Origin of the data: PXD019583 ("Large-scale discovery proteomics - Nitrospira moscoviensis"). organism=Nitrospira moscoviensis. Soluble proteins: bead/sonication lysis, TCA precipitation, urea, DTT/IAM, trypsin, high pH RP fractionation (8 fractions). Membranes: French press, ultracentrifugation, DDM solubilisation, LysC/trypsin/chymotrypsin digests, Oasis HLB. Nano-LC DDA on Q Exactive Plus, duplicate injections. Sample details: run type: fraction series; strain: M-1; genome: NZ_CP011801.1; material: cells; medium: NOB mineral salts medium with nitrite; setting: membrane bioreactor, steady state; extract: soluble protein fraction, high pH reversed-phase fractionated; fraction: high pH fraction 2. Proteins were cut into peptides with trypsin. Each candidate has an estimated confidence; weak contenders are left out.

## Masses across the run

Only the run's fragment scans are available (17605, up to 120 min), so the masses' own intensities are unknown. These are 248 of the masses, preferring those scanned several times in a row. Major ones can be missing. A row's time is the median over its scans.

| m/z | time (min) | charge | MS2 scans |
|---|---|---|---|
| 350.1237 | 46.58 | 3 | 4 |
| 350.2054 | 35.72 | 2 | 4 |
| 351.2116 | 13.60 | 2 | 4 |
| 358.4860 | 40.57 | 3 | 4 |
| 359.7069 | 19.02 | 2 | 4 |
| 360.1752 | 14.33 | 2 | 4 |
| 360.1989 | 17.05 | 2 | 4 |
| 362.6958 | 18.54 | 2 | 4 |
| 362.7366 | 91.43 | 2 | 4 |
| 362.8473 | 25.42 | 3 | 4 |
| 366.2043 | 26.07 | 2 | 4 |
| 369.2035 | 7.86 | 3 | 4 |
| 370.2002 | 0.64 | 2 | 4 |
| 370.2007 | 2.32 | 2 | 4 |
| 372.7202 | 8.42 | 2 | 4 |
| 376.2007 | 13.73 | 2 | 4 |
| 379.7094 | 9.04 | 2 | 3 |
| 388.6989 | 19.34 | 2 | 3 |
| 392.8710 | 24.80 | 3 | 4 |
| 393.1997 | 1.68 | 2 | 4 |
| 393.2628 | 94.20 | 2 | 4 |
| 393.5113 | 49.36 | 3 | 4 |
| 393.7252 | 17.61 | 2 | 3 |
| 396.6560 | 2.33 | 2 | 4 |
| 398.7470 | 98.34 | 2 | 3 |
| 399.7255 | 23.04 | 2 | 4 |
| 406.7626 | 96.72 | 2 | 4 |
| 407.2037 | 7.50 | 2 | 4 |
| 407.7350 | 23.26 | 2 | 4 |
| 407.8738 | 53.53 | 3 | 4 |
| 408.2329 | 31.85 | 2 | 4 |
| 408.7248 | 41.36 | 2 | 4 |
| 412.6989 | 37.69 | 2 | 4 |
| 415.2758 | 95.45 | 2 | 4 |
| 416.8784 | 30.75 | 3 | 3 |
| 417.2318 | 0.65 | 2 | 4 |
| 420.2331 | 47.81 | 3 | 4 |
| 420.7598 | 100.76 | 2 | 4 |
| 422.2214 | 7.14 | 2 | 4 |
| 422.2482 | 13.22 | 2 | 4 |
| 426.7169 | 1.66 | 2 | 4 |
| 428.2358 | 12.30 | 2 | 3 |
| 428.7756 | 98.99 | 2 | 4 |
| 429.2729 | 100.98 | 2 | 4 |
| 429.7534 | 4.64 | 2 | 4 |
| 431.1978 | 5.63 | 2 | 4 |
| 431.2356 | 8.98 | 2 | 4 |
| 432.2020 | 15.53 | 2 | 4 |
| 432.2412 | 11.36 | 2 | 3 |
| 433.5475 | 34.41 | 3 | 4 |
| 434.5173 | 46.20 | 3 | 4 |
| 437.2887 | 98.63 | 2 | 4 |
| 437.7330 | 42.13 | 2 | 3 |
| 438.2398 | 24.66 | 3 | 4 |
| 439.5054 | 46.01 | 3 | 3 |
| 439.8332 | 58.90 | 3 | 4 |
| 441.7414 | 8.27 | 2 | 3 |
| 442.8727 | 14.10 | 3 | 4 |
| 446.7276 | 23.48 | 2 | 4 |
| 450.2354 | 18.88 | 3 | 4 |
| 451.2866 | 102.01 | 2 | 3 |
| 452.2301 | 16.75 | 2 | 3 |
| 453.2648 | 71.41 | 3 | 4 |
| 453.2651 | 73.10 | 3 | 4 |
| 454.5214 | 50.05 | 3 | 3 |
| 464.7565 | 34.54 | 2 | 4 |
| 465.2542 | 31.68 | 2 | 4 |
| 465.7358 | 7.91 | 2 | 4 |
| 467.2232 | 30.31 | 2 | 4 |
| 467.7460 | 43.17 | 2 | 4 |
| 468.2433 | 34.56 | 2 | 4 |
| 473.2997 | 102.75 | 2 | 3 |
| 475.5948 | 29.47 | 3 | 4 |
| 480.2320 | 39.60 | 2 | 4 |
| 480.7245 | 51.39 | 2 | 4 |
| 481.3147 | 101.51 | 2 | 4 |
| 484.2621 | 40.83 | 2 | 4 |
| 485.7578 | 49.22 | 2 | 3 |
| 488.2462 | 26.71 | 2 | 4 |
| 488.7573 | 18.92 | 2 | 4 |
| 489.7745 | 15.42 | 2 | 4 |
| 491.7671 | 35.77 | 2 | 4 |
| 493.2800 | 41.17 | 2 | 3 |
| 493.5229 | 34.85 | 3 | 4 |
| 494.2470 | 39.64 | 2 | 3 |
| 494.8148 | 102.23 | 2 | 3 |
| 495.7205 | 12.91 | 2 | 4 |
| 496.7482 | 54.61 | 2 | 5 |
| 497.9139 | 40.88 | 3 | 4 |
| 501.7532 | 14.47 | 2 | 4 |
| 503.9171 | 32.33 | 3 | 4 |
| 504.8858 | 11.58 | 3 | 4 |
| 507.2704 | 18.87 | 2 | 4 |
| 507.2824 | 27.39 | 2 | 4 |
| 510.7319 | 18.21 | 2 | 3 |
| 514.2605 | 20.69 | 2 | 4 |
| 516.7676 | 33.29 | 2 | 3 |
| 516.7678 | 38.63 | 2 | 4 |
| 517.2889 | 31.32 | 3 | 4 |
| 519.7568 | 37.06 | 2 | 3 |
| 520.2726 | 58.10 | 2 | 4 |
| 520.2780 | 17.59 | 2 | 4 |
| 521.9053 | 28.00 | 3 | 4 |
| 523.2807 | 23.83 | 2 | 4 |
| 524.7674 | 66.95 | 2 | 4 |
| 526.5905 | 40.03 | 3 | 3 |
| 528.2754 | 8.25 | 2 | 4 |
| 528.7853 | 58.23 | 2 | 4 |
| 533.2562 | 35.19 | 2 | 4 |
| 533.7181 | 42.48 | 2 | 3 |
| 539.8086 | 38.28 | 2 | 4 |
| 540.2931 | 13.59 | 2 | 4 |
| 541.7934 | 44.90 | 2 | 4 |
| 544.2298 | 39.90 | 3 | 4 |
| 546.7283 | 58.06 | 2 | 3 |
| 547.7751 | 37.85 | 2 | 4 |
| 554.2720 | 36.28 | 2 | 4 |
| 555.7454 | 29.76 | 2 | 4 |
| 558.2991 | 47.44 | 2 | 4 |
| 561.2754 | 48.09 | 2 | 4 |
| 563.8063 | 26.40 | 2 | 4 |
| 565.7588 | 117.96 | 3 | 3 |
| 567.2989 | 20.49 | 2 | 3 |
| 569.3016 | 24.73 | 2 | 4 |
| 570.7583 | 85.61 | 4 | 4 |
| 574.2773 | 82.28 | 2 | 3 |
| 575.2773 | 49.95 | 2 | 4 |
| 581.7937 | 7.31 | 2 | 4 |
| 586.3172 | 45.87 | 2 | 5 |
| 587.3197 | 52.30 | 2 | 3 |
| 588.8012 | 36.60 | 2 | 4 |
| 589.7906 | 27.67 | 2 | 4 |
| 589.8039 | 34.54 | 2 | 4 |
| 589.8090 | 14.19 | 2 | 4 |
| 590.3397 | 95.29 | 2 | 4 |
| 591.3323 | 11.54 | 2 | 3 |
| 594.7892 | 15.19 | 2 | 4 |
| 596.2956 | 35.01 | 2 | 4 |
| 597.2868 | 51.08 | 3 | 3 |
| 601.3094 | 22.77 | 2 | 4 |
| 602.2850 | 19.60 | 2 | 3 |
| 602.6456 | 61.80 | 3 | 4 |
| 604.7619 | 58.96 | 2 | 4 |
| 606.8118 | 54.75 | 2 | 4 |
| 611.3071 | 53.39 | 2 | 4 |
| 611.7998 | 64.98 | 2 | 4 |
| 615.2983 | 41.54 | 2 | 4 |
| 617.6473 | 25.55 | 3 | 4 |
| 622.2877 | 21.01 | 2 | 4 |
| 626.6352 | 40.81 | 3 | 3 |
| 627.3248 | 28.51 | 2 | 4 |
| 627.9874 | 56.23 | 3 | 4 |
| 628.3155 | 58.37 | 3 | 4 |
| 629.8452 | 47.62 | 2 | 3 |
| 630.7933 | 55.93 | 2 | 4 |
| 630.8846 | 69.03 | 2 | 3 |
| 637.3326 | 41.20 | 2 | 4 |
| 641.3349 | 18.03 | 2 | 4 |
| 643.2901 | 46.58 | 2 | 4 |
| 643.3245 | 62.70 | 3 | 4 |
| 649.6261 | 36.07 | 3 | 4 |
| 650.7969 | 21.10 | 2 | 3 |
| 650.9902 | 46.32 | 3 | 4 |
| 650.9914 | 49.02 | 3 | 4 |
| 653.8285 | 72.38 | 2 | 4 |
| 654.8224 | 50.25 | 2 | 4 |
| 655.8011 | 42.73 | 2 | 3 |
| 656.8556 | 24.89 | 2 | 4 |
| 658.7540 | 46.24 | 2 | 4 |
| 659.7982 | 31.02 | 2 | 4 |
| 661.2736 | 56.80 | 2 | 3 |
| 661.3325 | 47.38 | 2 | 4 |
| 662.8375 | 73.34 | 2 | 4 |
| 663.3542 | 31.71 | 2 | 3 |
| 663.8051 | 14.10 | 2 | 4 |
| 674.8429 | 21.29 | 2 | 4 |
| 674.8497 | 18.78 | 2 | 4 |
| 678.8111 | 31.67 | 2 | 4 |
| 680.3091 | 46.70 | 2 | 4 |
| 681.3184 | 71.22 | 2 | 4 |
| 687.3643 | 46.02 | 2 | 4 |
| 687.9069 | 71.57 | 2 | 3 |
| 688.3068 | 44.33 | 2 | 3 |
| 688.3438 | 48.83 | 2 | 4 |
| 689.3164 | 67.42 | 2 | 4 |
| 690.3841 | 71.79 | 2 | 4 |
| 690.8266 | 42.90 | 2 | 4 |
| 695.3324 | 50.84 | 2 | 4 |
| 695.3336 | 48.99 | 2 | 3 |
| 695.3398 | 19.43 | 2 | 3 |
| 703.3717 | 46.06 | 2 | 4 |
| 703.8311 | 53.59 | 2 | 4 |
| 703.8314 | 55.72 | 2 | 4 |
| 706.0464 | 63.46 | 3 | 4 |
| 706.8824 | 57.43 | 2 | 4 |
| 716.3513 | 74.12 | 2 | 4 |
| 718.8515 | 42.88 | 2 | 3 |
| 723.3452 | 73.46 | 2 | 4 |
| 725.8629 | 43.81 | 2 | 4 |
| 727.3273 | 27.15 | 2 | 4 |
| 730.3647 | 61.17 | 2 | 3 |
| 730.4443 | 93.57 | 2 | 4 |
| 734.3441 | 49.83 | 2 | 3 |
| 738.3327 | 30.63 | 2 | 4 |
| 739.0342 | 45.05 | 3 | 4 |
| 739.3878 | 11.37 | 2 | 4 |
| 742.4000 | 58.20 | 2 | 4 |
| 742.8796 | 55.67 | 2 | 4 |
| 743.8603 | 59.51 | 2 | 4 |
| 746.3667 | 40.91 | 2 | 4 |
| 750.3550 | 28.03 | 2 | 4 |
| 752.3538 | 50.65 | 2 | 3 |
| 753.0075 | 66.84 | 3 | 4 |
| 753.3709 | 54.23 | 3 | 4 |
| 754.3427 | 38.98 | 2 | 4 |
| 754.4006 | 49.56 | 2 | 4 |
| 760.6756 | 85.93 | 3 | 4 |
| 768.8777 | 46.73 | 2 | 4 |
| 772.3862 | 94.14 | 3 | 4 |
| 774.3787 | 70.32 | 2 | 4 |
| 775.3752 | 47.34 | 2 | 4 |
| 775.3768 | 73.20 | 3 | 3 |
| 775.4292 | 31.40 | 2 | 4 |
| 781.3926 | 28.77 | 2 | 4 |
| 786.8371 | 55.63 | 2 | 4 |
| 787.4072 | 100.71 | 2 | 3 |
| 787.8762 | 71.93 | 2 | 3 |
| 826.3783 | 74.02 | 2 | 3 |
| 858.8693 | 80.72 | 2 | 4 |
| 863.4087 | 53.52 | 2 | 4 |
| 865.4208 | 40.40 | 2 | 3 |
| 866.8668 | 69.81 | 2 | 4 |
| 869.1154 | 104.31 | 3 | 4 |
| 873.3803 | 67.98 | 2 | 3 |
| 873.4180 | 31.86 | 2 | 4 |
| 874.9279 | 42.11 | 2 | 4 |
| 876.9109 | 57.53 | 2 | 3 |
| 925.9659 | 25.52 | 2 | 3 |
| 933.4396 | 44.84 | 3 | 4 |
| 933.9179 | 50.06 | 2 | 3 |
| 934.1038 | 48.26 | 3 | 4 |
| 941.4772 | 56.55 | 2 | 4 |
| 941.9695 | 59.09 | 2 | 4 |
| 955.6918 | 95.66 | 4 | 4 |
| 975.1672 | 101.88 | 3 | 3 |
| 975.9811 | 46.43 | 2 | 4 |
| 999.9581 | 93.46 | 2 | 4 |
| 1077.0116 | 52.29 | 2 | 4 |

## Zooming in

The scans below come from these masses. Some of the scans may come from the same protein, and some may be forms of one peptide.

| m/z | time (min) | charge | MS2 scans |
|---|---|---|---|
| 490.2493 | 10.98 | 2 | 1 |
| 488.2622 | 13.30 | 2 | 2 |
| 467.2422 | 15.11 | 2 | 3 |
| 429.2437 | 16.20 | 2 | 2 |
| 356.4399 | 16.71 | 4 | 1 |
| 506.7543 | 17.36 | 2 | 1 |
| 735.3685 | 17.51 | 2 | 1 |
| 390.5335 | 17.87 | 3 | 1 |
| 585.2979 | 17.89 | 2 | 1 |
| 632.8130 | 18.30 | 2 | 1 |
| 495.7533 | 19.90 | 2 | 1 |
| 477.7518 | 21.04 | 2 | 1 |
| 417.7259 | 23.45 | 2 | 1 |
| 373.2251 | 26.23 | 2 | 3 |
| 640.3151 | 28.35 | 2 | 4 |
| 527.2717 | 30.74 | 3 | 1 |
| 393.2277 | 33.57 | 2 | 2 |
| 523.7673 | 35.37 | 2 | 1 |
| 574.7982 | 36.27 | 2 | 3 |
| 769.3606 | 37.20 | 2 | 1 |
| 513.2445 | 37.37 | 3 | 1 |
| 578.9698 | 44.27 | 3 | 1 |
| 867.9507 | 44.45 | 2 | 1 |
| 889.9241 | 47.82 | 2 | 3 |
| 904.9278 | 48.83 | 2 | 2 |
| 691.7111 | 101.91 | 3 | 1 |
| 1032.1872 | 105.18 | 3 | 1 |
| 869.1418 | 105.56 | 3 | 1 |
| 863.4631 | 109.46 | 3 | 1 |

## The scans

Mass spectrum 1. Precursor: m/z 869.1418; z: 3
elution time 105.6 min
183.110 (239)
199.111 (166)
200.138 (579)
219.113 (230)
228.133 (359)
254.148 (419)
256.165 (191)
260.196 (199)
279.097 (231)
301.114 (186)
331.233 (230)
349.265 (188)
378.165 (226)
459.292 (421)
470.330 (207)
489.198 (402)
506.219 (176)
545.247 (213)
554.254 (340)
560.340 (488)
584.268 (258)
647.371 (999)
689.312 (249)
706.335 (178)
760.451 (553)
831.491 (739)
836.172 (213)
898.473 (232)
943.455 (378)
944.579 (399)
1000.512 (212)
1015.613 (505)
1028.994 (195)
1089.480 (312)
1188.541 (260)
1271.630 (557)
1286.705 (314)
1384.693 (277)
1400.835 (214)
What it could be:
1) QVYDVTGAGDTVIGTLALALSTGAAIK (0.90)
Annotation:
a2: 200.138
b2: 228.133
int ALA: 256.165
y2: 260.196
int YD: 279.097
int GAGD: 301.114
y3: 331.233
int VYD: 378.165
y5: 459.292
b4-NH3: 489.198
b4: 506.219
y6: 560.340
y7: 647.371
b6-NH3: 689.312
b6: 706.335
y8: 760.451
y9: 831.491
y10: 944.579
y11: 1015.613
b11-H2O: 1089.480
b12-H2O: 1188.541

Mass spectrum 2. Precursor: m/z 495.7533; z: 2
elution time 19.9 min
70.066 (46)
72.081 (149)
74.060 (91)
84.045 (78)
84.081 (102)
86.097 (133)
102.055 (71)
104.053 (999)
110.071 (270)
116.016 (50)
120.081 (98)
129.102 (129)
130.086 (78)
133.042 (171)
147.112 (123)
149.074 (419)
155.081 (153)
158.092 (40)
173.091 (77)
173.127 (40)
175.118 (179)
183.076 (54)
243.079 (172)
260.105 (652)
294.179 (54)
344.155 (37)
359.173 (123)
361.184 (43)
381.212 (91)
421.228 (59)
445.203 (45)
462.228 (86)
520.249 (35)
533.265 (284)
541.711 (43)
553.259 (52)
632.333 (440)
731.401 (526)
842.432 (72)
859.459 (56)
What it could be:
1) MQVVATGER (0.99)
Annotation:
Imm-V: 72.081
Imm-T: 74.060
Imm-E-H2O: 84.045
Imm-E: 102.055
Imm-M: 104.053
int AT-H2O: 155.081
y1-NH3: 158.092
int AT: 173.091
y1: 175.118
b2-NH3: 243.079
b2: 260.105
y3-NH3: 344.155
b3: 359.173
y3: 361.184
y8-H2O^2+: 421.228
y4-NH3: 445.203
y4: 462.228
y5: 533.265
y6: 632.333
y7: 731.401
y8-NH3: 842.432
y8: 859.459

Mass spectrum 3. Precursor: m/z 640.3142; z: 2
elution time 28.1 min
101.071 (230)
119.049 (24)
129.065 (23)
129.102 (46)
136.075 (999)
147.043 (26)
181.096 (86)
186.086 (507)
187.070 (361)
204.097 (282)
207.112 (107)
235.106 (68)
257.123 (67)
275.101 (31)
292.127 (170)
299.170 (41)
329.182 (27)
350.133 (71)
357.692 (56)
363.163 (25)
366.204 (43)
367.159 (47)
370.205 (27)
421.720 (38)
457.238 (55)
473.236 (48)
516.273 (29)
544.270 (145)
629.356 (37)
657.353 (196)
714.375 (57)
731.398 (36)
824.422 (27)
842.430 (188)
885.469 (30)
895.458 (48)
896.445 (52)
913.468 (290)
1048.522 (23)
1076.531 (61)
What it could be:
1) KGESAALGQAYQG (0.99)
Annotation:
Imm-Q: 101.071
Imm-Y: 136.075
y2-H2O: 186.086
y2-NH3: 187.070
y2: 204.097
int AY-CO: 207.112
int AY: 235.106
int GQA: 257.123
int YQ: 292.127
int LGQ: 299.170
b7^2+: 329.182
y3-NH3: 350.133
b8^2+: 357.692
int QAY: 363.163
y3: 367.159
int ALGQ: 370.205
b9^2+: 421.720
b10^2+: 457.238
b5: 473.236
a6: 516.273
b6: 544.270
a7: 629.356
b7: 657.353
b8: 714.375
b9-H2O: 824.422
b9: 842.430
a10: 885.469
b10-H2O: 895.458
b10-NH3: 896.445
b10: 913.468
b11: 1076.531

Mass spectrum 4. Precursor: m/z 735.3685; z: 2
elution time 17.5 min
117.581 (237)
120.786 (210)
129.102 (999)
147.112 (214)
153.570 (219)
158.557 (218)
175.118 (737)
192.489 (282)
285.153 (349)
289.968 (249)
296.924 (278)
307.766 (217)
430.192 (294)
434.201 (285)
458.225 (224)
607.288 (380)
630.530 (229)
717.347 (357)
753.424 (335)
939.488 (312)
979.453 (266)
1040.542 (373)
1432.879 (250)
What it could be:
1) DGKETADTHGIAVR (0.90)
Annotation:
y1: 175.118
b4: 430.192
y7: 753.424
y9: 939.488
y10: 1040.542

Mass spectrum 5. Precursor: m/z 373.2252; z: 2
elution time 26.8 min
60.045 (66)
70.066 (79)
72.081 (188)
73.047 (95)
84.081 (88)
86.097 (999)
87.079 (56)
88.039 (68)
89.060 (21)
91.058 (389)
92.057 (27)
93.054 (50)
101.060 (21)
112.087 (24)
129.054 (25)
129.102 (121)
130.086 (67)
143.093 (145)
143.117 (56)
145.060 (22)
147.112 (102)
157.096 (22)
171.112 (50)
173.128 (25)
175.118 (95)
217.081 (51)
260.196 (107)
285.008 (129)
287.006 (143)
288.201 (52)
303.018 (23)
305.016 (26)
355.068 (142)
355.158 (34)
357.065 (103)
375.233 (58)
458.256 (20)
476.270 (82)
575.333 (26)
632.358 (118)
What it could be:
1) LGVSELK (0.99)
Annotation:
Imm-S: 60.045
Imm-V: 72.081
Imm-K-NH3: 84.081
Imm-L/I: 86.097
y1-H2O: 129.102
y1-NH3: 130.086
a2: 143.117
y1: 147.112
int GV: 157.096
b2: 171.112
int SE: 217.081
y2: 260.196
y4-H2O: 458.256
y4: 476.270
y5: 575.333
y6: 632.358

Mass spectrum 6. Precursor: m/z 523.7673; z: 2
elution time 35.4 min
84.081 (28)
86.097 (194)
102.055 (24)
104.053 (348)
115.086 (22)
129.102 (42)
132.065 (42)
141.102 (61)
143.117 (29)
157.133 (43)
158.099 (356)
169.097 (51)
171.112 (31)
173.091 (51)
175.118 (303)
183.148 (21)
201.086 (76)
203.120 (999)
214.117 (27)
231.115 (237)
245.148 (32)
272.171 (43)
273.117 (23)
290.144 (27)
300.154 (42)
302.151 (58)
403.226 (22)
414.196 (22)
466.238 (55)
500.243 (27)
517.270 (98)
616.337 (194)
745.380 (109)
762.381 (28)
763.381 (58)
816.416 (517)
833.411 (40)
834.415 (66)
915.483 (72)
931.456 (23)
What it could be:
1) MVAEVNIDR (0.99)
Annotation:
Imm-L/I: 86.097
Imm-E: 102.055
Imm-M: 104.053
int VA-CO: 143.117
int VA: 171.112
int AE-CO: 173.091
y1: 175.118
int AE: 201.086
a2: 203.120
int VN: 214.117
b2: 231.115
y2-NH3: 273.117
y2: 290.144
int VAE: 300.154
b3: 302.151
y3: 403.226
int AEVN: 414.196
y4-NH3: 500.243
y4: 517.270
y5: 616.337
y6: 745.380
y7: 816.416
y8: 915.483

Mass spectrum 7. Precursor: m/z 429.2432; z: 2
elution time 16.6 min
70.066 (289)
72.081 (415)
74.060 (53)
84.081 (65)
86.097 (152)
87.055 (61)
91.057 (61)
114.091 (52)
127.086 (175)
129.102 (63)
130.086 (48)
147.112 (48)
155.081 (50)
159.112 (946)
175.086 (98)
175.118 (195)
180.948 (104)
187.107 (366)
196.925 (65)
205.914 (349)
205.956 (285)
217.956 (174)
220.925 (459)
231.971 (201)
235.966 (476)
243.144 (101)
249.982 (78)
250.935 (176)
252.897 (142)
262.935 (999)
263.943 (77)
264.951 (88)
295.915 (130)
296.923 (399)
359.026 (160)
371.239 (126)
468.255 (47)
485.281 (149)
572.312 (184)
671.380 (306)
What it could be:
1) SVVSPNVR (0.99)
Annotation:
Imm-P: 70.066
Imm-V: 72.081
Imm-N: 87.055
a2: 159.112
y1: 175.118
b2: 187.107
y4^2+: 243.144
y4-NH3: 468.255
y4: 485.281
y5: 572.312
y6: 671.380

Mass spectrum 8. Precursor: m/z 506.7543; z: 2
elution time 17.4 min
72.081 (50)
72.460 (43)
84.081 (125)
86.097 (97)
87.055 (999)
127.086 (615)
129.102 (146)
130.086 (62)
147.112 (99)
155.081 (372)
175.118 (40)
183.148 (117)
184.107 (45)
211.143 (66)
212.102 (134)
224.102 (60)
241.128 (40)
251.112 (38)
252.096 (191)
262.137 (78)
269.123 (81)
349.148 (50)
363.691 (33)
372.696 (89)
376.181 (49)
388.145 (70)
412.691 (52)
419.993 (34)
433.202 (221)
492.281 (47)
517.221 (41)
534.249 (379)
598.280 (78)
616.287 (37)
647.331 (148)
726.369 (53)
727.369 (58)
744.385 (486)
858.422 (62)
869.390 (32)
What it could be:
1) GPNPLTGNDK (0.99)
Annotation:
Imm-K-NH3: 84.081
Imm-L/I: 86.097
Imm-N: 87.055
a2: 127.086
y1-H2O: 129.102
y1-NH3: 130.086
y1: 147.112
b2: 155.081
int PL-CO: 183.148
int PN-CO: 184.107
int PL: 211.143
int PN: 212.102
a3: 241.128
b3-H2O: 251.112
b3-NH3: 252.096
y2: 262.137
b3: 269.123
b4-NH3: 349.148
y7-H2O^2+: 363.691
y7^2+: 372.696
y3: 376.181
int TGND: 388.145
y4: 433.202
y5-NH3: 517.221
y5: 534.249
int PLTGND: 598.280
y6: 647.331
y7-H2O: 726.369
y7: 744.385
y8: 858.422

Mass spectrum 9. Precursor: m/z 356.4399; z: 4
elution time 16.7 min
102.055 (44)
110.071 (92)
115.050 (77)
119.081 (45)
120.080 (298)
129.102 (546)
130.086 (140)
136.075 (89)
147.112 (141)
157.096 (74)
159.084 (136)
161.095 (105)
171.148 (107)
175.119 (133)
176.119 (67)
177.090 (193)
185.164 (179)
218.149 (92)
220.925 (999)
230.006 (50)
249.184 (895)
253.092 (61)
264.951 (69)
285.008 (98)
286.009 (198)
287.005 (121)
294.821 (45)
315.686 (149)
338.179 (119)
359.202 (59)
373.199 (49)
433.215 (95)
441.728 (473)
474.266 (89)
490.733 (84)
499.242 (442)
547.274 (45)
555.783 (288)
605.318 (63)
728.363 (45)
What it could be:
1) GGVVIDHDRPTTR (0.99)
Annotation:
Imm-H: 110.071
b2: 115.050
y1: 175.119
y7^3+: 294.821
y5^2+: 315.686
y3-H2O: 359.202
y6^2+: 373.199
y7-NH3^2+: 433.215
y7^2+: 441.728
y4: 474.266
y8-NH3^2+: 490.733
y8^2+: 499.242
y9-NH3^2+: 547.274
y9^2+: 555.783
y10^2+: 605.318
y6-NH3: 728.363

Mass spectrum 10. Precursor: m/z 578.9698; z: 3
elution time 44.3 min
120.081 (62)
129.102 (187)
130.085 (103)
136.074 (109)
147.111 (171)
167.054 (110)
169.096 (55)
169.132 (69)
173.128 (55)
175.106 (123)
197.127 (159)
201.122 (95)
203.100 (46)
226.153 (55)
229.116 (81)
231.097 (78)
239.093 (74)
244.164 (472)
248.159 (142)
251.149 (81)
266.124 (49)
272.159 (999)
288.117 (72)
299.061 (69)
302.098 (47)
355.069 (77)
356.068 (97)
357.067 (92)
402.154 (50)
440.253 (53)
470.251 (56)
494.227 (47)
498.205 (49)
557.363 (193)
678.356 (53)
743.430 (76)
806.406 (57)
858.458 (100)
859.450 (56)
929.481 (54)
What it could be:
1) IDIHQAQADDAPVITK (0.99)
Annotation:
y1-H2O: 129.102
y1-NH3: 130.085
y1: 147.111
a2: 201.122
b2: 229.116
y2: 248.159
int ADD: 302.098
y5: 557.363
b6: 678.356
y7: 743.430
b7: 806.406
y8: 858.458
b8-H2O: 859.450
y9: 929.481

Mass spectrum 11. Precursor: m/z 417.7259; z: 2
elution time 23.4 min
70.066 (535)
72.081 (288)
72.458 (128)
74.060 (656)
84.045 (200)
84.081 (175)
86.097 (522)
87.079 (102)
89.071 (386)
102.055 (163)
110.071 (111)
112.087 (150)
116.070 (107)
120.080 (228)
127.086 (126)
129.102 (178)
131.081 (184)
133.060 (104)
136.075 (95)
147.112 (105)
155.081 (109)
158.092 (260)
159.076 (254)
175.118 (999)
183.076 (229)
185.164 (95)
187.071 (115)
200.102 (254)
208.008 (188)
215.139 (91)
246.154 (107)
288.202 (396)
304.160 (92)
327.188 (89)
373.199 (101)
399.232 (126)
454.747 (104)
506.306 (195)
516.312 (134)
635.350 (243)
What it could be:
1) AQEFLAR (0.95)
Annotation:
Imm-E-H2O: 84.045
Imm-L/I: 86.097
Imm-E: 102.055
Imm-R-NH3: 112.087
Imm-F: 120.080
y1-NH3: 158.092
y1: 175.118
b2-NH3: 183.076
b2: 200.102
y2: 246.154
y6-H2O^2+: 373.199
y4: 506.306
y5: 635.350

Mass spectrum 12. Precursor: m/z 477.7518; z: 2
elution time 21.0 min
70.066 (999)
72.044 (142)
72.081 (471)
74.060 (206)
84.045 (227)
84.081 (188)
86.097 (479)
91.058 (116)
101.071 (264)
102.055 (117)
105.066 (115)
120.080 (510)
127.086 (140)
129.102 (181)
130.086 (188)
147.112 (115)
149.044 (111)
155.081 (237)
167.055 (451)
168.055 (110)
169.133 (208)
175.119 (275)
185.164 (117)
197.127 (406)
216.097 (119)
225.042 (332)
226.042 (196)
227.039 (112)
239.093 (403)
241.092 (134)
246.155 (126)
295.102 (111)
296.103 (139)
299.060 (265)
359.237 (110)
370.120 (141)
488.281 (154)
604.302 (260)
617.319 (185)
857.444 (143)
What it could be:
1) PGPVNVSER (0.55)
Annotation:
Imm-P: 70.066
Imm-V: 72.081
Imm-E-H2O: 84.045
Imm-E: 102.055
a2: 127.086
b2: 155.081
y1: 175.119
y5: 604.302
y8: 857.444

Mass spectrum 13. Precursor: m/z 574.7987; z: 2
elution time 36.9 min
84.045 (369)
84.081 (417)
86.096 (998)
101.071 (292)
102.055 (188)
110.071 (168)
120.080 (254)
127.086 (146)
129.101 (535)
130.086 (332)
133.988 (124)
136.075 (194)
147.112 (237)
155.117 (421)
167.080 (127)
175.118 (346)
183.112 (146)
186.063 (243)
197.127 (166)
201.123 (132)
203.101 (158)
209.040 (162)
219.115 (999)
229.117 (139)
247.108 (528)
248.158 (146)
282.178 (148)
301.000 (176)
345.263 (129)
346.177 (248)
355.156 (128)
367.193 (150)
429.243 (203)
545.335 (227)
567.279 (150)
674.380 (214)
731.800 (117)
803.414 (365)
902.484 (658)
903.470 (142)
What it could be:
1) M(ox)VVEEVGTLR (0.99)
Annotation:
Imm-E-H2O: 84.045
Imm-L/I: 86.096
Imm-E: 102.055
y1: 175.118
b2-CH4SO: 183.112
int VE-CO: 201.123
a2: 219.115
int VE: 229.117
b2: 247.108
b3-CH4SO: 282.178
b3: 346.177
y4-NH3: 429.243
y5: 545.335
y6: 674.380
y7: 803.414
y8: 902.484

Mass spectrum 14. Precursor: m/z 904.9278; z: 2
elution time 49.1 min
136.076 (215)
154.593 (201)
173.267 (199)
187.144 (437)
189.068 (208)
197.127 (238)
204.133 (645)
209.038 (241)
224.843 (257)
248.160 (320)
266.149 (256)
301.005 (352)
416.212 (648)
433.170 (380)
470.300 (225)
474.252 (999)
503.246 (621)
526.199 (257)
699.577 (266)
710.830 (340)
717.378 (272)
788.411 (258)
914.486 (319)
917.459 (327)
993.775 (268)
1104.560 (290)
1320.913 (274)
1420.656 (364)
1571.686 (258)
What it could be:
1) LTSSPGYDAEATISPDGK (0.90)
Annotation:
Imm-Y: 136.076
a2: 187.144
b2-H2O: 197.127
y2: 204.133
y4: 416.212
int PGYD: 433.170
y5: 503.246
y14^2+: 710.830
y7: 717.378
y8: 788.411
y9: 917.459
y14: 1420.656

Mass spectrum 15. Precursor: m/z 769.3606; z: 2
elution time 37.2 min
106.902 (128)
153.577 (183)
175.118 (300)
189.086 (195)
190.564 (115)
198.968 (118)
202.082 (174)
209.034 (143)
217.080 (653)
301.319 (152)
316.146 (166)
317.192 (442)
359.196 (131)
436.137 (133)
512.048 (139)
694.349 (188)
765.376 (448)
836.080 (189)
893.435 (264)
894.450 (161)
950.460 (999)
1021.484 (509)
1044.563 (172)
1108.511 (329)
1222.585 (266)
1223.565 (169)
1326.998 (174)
What it could be:
1) SEVNSAGGAAYVDAAR (0.99)
Annotation:
y1: 175.118
a2: 189.086
int NS: 202.082
b2: 217.080
b3: 316.146
y3: 317.192
y6: 694.349
y7: 765.376
y9: 893.435
y10: 950.460
y11: 1021.484
y12: 1108.511
y13: 1222.585

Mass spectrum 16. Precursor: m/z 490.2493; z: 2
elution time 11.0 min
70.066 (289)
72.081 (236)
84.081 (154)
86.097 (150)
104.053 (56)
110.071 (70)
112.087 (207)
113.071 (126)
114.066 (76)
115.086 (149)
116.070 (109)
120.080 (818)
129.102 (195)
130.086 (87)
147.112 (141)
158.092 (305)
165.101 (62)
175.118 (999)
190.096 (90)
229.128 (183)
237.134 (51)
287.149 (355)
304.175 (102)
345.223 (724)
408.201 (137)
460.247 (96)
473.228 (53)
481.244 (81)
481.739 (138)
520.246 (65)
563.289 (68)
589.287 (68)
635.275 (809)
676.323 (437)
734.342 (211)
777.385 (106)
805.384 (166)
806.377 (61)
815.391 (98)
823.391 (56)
What it could be:
1) FRSEDVAR (0.99)
Annotation:
Imm-V: 72.081
Imm-R-NH3: 112.087
Imm-F: 120.080
y1-NH3: 158.092
y1: 175.118
y2-NH3: 229.128
b2-NH3: 287.149
b2: 304.175
y3: 345.223
y7-NH3^2+: 408.201
y4: 460.247
p-H2O^2+: 481.244
p-NH3^2+: 481.739
b4: 520.246
y5: 589.287
b5: 635.275
y6: 676.323
b6: 734.342
a7: 777.385
b7: 805.384
y7-NH3: 815.391

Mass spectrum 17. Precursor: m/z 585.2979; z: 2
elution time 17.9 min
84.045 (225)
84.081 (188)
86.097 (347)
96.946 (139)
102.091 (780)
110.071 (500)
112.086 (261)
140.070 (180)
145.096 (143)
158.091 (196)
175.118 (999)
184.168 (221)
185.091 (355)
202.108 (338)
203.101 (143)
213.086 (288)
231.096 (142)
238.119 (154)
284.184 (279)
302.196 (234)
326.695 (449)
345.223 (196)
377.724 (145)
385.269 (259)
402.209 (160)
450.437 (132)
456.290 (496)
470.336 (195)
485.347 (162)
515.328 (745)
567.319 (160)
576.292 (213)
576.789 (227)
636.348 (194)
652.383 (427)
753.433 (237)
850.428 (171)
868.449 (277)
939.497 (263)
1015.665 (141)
Relative to scan 4, the neutral mass is about 300.14 Da lighter. Shared peaks include scan 4's y1, y7 and y9.
What it could be:
1) ETADTHGIAVR (0.99)
Annotation:
Imm-E-H2O: 84.045
Imm-L/I: 86.097
Imm-H: 110.071
Imm-R-NH3: 112.086
y1-NH3: 158.091
y1: 175.118
a2: 203.101
b2-H2O: 213.086
b2: 231.096
y6^2+: 326.695
y3: 345.223
y5: 515.328
p-H2O^2+: 576.292
p-H2O^2+ M+1: 576.789
y6: 652.383
y7: 753.433
y9: 939.497

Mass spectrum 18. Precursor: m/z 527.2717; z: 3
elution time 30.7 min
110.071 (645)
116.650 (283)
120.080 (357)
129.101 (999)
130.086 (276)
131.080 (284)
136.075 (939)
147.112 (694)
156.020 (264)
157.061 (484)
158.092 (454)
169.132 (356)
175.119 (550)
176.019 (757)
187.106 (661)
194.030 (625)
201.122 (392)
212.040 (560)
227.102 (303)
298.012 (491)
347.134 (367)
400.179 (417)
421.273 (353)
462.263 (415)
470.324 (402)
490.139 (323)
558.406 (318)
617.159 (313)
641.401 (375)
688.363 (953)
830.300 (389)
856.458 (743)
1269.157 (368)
What it could be:
1) QAAEPVQPAPETVSR (0.90)
Annotation:
y1-NH3: 158.092
y1: 175.119
b4: 400.179
y4: 462.263
y6: 688.363
y8: 856.458

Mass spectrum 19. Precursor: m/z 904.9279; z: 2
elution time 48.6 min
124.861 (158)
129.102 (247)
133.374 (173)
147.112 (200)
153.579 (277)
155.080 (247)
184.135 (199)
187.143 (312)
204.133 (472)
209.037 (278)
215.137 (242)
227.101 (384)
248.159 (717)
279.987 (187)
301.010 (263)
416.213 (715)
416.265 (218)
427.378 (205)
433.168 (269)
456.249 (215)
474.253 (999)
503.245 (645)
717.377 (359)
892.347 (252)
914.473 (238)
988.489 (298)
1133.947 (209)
Same precursor as scan 14 and at about the same time. Recurring here: that scan's y2, y4, y5 and y7.
What it could be:
1) LTSSPGYDAEATISPDGK (0.90)
Annotation:
y1-H2O: 129.102
y1: 147.112
a2: 187.143
y2: 204.133
b2: 215.137
y4: 416.213
int PGYD: 433.168
y5: 503.245
y7: 717.377
y10: 988.489

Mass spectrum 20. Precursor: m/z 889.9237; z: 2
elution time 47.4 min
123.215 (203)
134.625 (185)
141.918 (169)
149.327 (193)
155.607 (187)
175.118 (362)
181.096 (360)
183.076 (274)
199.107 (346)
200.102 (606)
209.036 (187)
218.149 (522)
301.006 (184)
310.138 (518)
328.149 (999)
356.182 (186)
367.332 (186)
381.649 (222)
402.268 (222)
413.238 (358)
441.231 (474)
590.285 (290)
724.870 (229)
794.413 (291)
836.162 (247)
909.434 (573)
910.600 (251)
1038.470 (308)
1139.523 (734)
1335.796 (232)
What it could be:
1) AQPTEITEN(deam)SSSMAIAK (0.90)
Annotation:
b2-NH3: 183.076
b2: 200.102
y2: 218.149
int PTE-H2O: 310.138
int PTE: 328.149
y4: 402.268
int PTEI: 441.231
y8: 794.413
y9: 909.434
y10: 1038.470
y11: 1139.523

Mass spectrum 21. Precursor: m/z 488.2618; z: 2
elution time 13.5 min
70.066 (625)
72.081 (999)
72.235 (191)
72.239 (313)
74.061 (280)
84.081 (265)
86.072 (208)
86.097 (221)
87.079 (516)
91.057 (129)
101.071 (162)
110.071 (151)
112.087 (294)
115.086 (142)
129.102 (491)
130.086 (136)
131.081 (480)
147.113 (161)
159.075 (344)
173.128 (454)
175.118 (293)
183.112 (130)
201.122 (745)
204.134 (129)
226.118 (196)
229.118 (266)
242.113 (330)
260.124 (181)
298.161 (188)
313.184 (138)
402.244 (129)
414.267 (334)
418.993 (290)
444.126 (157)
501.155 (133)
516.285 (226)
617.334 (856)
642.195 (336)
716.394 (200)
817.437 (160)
What it could be:
1) SATVTNGGLR (0.99)
Annotation:
Imm-V: 72.081
Imm-T: 74.061
Imm-L/I: 86.097
Imm-R-NH3: 112.087
a2: 131.081
b2: 159.075
y1: 175.118
b3-H2O: 242.113
b3: 260.124
y4: 402.244
y5: 516.285
y6: 617.334
y7: 716.394
y8: 817.437

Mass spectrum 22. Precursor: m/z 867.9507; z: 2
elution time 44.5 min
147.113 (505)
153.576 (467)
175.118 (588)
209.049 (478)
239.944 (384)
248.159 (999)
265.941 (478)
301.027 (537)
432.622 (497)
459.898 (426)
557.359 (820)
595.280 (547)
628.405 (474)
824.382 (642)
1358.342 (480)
Same neutral mass as scan 10, at another charge and at about the same time. The peaks in common include that scan's y1, y2 and y5.
What it could be:
1) IDIHQAQADDAPVITK (0.90)
Annotation:
y1: 147.113
y2: 248.159
y5: 557.359
y6: 628.405

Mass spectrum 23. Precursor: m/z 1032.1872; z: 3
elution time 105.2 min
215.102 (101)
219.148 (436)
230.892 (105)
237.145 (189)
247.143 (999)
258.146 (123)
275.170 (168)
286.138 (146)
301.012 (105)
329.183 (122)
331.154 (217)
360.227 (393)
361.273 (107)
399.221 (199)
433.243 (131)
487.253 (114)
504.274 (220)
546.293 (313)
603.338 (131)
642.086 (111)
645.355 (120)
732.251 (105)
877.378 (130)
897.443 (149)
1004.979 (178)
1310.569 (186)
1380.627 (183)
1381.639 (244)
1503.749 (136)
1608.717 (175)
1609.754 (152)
What it could be:
1) VFIVDAISGLAGETIDIAGSHMYMVAGTAGK (0.90)
Annotation:
int VD: 215.102
a2: 219.148
b2: 247.143
y3-NH3: 258.146
y3: 275.170
int VDA: 286.138
int AISG: 329.183
b3: 360.227
int IVDA: 399.221
y5: 433.243
y6-NH3: 487.253
y6: 504.274
y7: 603.338
b6: 645.355
y9: 897.443
y20^2+: 1004.979
y14: 1380.627
y14 M+1: 1381.639
y16: 1608.717

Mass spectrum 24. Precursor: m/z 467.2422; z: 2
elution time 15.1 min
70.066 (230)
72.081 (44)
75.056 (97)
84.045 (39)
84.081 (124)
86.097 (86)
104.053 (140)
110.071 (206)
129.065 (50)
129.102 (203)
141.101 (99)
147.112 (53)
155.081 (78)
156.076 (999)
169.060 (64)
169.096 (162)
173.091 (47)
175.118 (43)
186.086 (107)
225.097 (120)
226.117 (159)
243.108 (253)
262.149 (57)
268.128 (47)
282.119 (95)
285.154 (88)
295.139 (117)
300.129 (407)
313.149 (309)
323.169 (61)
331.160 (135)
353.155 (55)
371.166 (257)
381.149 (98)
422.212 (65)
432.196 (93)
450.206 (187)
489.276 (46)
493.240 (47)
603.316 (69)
What it could be:
1) GQAAITNMK (0.90)
Annotation:
Imm-Q-NH3: 84.045
Imm-K-NH3: 84.081
Imm-L/I: 86.097
Imm-M: 104.053
y1-H2O: 129.102
y1: 147.112
b2-NH3: 169.060
b2: 186.086
y4: 493.240

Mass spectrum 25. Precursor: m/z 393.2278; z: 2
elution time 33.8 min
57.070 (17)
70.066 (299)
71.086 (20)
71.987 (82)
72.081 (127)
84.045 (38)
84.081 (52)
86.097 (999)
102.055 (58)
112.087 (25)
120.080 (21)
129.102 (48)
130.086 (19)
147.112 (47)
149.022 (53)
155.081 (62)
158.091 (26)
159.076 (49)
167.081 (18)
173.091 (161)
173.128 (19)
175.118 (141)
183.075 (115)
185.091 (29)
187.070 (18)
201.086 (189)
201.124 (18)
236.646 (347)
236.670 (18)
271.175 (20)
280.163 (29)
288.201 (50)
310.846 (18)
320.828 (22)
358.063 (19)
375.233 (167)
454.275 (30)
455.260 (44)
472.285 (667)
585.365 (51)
What it could be:
1) EALPSLR (0.99)
Annotation:
Imm-P: 70.066
Imm-E-H2O: 84.045
Imm-L/I: 86.097
a1: 102.055
Imm-R-NH3: 112.087
y1-NH3: 158.091
int PS-H2O: 167.081
a2: 173.091
int SL-CO: 173.128
y1: 175.118
b2-H2O: 183.075
int PS: 185.091
b2: 201.086
int SL: 201.124
y4^2+: 236.646
y2-NH3: 271.175
y2: 288.201
y3: 375.233
y4-H2O: 454.275
y4-NH3: 455.260
y4: 472.285
y5: 585.365

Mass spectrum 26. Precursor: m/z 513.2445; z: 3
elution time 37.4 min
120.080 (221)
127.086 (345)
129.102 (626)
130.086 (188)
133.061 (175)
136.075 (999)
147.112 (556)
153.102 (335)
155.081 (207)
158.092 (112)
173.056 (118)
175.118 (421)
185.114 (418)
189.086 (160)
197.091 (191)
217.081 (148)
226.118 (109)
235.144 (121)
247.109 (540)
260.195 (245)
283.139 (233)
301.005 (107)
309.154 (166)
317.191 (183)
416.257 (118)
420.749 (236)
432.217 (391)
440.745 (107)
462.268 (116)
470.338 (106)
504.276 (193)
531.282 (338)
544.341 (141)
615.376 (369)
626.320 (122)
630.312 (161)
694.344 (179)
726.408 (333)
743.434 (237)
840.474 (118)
Same neutral mass as scan 15, at another charge and at about the same time. Shared peaks include scan 15's b2, y1, y3 and y6.
What it could be:
1) SEVNSAGGAAYVDAAR (0.90)
Annotation:
Imm-Y: 136.075
y1-NH3: 158.092
y1: 175.118
a2: 189.086
b2: 217.081
y3: 317.191
y4: 432.217
y5: 531.282
y6: 694.344

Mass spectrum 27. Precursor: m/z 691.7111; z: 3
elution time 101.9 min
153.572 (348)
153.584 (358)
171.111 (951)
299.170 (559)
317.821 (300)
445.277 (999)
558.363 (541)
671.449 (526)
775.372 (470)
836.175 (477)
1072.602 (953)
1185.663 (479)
What it could be:
1) VAASLDSMIIGESQILGQLK (0.90)
Annotation:
b2: 171.111
int LGQ: 299.170
y4: 445.277
y5: 558.363
y6: 671.449
b8: 775.372
y10: 1072.602
y11: 1185.663

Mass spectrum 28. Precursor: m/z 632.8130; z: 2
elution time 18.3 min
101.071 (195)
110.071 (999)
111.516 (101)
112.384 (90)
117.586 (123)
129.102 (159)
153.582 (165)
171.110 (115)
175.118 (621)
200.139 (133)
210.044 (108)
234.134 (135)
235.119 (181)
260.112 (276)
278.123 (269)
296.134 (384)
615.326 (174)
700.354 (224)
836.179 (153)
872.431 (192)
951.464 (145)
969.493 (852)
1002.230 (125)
What it could be:
1) ASHPTAPAEIDR (0.90)
Annotation:
Imm-H: 110.071
y1: 175.118
int HP: 235.119
b3-H2O: 278.123
b3: 296.134
y6: 700.354
y8: 872.431
y9: 969.493

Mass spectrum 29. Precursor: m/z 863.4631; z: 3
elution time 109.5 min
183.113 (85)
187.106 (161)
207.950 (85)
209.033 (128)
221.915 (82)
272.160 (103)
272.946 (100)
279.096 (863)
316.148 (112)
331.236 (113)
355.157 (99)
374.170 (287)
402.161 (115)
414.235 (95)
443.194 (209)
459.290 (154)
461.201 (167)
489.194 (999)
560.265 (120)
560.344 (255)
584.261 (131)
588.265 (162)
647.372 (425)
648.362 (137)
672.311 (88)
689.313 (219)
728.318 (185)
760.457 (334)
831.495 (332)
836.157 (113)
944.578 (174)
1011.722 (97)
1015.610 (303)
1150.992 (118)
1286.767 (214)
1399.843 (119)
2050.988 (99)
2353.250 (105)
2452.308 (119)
Relative to scan 1, this peptide measures about 17.04 Da lighter. Recurring here: that scan's y3, y5, y6, y7, y8, y9, y10 and y11. Moved by the same mass: that scan's b4 to 489.194, b6 to 689.313.
What it could be:
1) (pyro)-QVYDVTGAGDTVIGTLALALSTGAAIK (0.99)
Annotation:
a2: 183.113
y6-NH3^2+: 272.160
int YD: 279.096
int DVT: 316.148
y3: 331.236
b3: 374.170
y5: 459.290
a4: 461.201
b4: 489.194
y6: 560.344
b5: 588.265
y7: 647.372
b6: 689.313
b7-H2O: 728.318
y8: 760.457
y9: 831.495
y10: 944.578
y11: 1015.610
y14: 1286.767
y15: 1399.843

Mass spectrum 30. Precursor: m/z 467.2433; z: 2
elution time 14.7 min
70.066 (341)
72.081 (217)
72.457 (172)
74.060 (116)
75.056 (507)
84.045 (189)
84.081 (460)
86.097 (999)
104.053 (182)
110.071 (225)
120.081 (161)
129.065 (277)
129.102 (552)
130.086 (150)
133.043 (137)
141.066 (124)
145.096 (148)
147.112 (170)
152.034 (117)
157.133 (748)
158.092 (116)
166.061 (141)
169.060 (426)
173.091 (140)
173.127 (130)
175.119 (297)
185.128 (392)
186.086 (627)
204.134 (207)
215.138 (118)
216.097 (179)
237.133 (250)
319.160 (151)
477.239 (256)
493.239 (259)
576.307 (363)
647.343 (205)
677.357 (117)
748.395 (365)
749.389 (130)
The same precursor as scan 24 and at about the same time. Recurring here: that scan's b2, y1 and y4.
What it could be:
1) GQAAITNMK (0.99)
Annotation:
Imm-T: 74.060
Imm-Q-NH3: 84.045
Imm-K-NH3: 84.081
Imm-L/I: 86.097
Imm-M: 104.053
y1-H2O: 129.102
y1-NH3: 130.086
y1: 147.112
a2: 158.092
b2-NH3: 169.060
b2: 186.086
y4: 493.239
y6: 677.357
y7: 748.395

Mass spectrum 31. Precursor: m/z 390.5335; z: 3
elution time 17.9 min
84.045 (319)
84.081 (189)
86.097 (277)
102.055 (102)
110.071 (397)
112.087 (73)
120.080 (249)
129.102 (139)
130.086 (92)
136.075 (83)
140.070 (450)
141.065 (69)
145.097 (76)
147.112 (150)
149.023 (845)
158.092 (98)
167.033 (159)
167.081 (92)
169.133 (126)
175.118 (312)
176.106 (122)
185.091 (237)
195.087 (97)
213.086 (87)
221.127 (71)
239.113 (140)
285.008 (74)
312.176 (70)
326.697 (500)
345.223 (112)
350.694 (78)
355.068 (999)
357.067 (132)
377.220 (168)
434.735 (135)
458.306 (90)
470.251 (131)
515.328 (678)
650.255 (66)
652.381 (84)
Same neutral mass as scan 17, in a different charge state and at about the same time. Recurring here: scan 17's y1, y3, y5, y6 and y6^2+.
What it could be:
1) ETADTHGIAVR (0.99)
Annotation:
Imm-E-H2O: 84.045
Imm-L/I: 86.097
a1: 102.055
Imm-H: 110.071
Imm-R-NH3: 112.087
y1-NH3: 158.092
y1: 175.118
b2-H2O: 213.086
y6^2+: 326.697
y3: 345.223
y7^2+: 377.220
y8^2+: 434.735
y4: 458.306
y9^2+: 470.251
y5: 515.328
y6: 652.381

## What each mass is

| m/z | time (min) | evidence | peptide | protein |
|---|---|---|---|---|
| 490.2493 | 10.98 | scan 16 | FRSEDVAR | Response regulatory domain-containing protein (A0A0K2GH57) |
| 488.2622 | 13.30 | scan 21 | SATVTNGGLR | Metallo-beta-lactamase domain-containing protein (A0A0K2GIW5) |
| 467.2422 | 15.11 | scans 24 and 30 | GQAAITNMK | YncE family protein (A0A0K2GIT7) |
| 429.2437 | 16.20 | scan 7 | SVVSPNVR | Uncharacterized protein (A0A0K2GJS9) |
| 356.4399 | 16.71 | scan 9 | GGVVIDHDRPTTR | rfaEa |
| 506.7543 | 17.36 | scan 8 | GPNPLTGNDK | YncE family protein (A0A0K2GIT7) |
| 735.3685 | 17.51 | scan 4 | DGKETADTHGIAVR | YncE family protein (A0A0K2GIT7) |
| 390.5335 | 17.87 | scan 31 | ETADTHGIAVR | YncE family protein (A0A0K2GIT7) |
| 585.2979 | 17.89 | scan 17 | ETADTHGIAVR | YncE family protein (A0A0K2GIT7) |
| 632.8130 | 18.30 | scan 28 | ASHPTAPAEIDR | TolB protein (A0A0K2GJK9) |
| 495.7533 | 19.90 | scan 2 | MQVVATGER | Metallo-beta-lactamase domain-containing protein (A0A0K2GIW5) |
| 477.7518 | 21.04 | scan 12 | PGPVNVSER (uncertain) | phnW, if the peptide is right |
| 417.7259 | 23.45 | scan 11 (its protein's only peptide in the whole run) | AQEFLAR | NYN domain-containing protein (A0A0K2GFW7) (rests on one peptide) |
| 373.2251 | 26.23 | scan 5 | LGVSELK | phnW |
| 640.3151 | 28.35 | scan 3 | KGESAALGQAYQG | porE |
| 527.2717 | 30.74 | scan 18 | QAAEPVQPAPETVSR | hemA |
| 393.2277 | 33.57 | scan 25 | EALPSLR | aceF |
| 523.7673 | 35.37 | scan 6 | MVAEVNIDR | porE |
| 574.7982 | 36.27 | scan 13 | M(ox)VVEEVGTLR | hemA |
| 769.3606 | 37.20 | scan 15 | SEVNSAGGAAYVDAAR | hemA |
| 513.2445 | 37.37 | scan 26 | SEVNSAGGAAYVDAAR | hemA |
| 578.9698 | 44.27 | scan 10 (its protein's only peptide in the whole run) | IDIHQAQADDAPVITK | Putative Acetyltransferase, GNAT family (A0A0K2GBX2) (rests on one peptide) |
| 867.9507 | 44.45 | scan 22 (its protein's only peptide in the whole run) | IDIHQAQADDAPVITK | Putative Acetyltransferase, GNAT family (A0A0K2GBX2) (rests on one peptide) |
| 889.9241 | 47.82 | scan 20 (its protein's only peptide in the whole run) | AQPTEITEN(deam)SSSMAIAK | Methyltransferase type 11 domain-containing protein (A0A0K2GH13) (rests on one peptide) |
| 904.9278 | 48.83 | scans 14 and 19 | LTSSPGYDAEATISPDGK | TolB protein (A0A0K2GJK9) |
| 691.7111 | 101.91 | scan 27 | VAASLDSMIIGESQILGQLK | hemA |
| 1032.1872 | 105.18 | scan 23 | VFIVDAISGLAGETIDIAGSHMYMVAGTAGK | phnW |
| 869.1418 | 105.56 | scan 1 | QVYDVTGAGDTVIGTLALALSTGAAIK | rfaEa |
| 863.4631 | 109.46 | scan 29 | (pyro)-QVYDVTGAGDTVIGTLALALSTGAAIK | rfaEa |

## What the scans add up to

- Scans 1, 9 and 29: 2 peptides of D-beta-D-heptose 7-phosphate kinase, domain I of bifunctional protein HldE (rfaEa, A0A0K2GFG7). These scans cover residues 111-123 and 278-304 of its 338 residues.
- Scans 2 and 21: 2 peptides of Metallo-beta-lactamase domain-containing protein (NITMOv2_4524, A0A0K2GIW5). These scans cover residues 119-128 and 511-519 of its 542 residues.
- Scans 3 and 6: 2 peptides of Pyruvate:ferredoxin oxidoreductase epsilon subunit (porE, A0A0K2G8E5). These scans cover residues 38-46 and 80-92 of its 92 residues.
- Scans 4, 8, 17, 24, 30 and 31: 4 peptides of YncE family protein (NITMOv2_4499, A0A0K2GIT7). These scans cover residues 352-361 and 389-411 of its 412 residues.
- Scans 5 and 23: 2 peptides of 2-aminoethylphosphonate--pyruvate transaminase (phnW, A0A0K2G858). These scans cover residues 102-108 and 161-191 of its 360 residues. Scan 12 may belong here too.
- Scans 13, 15, 18, 26 and 27: 4 peptides of Glutamyl-tRNA reductase (hemA, A0A0K2GC53). These scans cover residues 104-123, 325-334, 400-415 and 442-456 of its 460 residues.
- Scans 14, 19 and 28: 2 peptides of TolB protein (NITMOv2_4438, A0A0K2GJK9). These scans cover residues 175-192 and 242-253 of its 376 residues.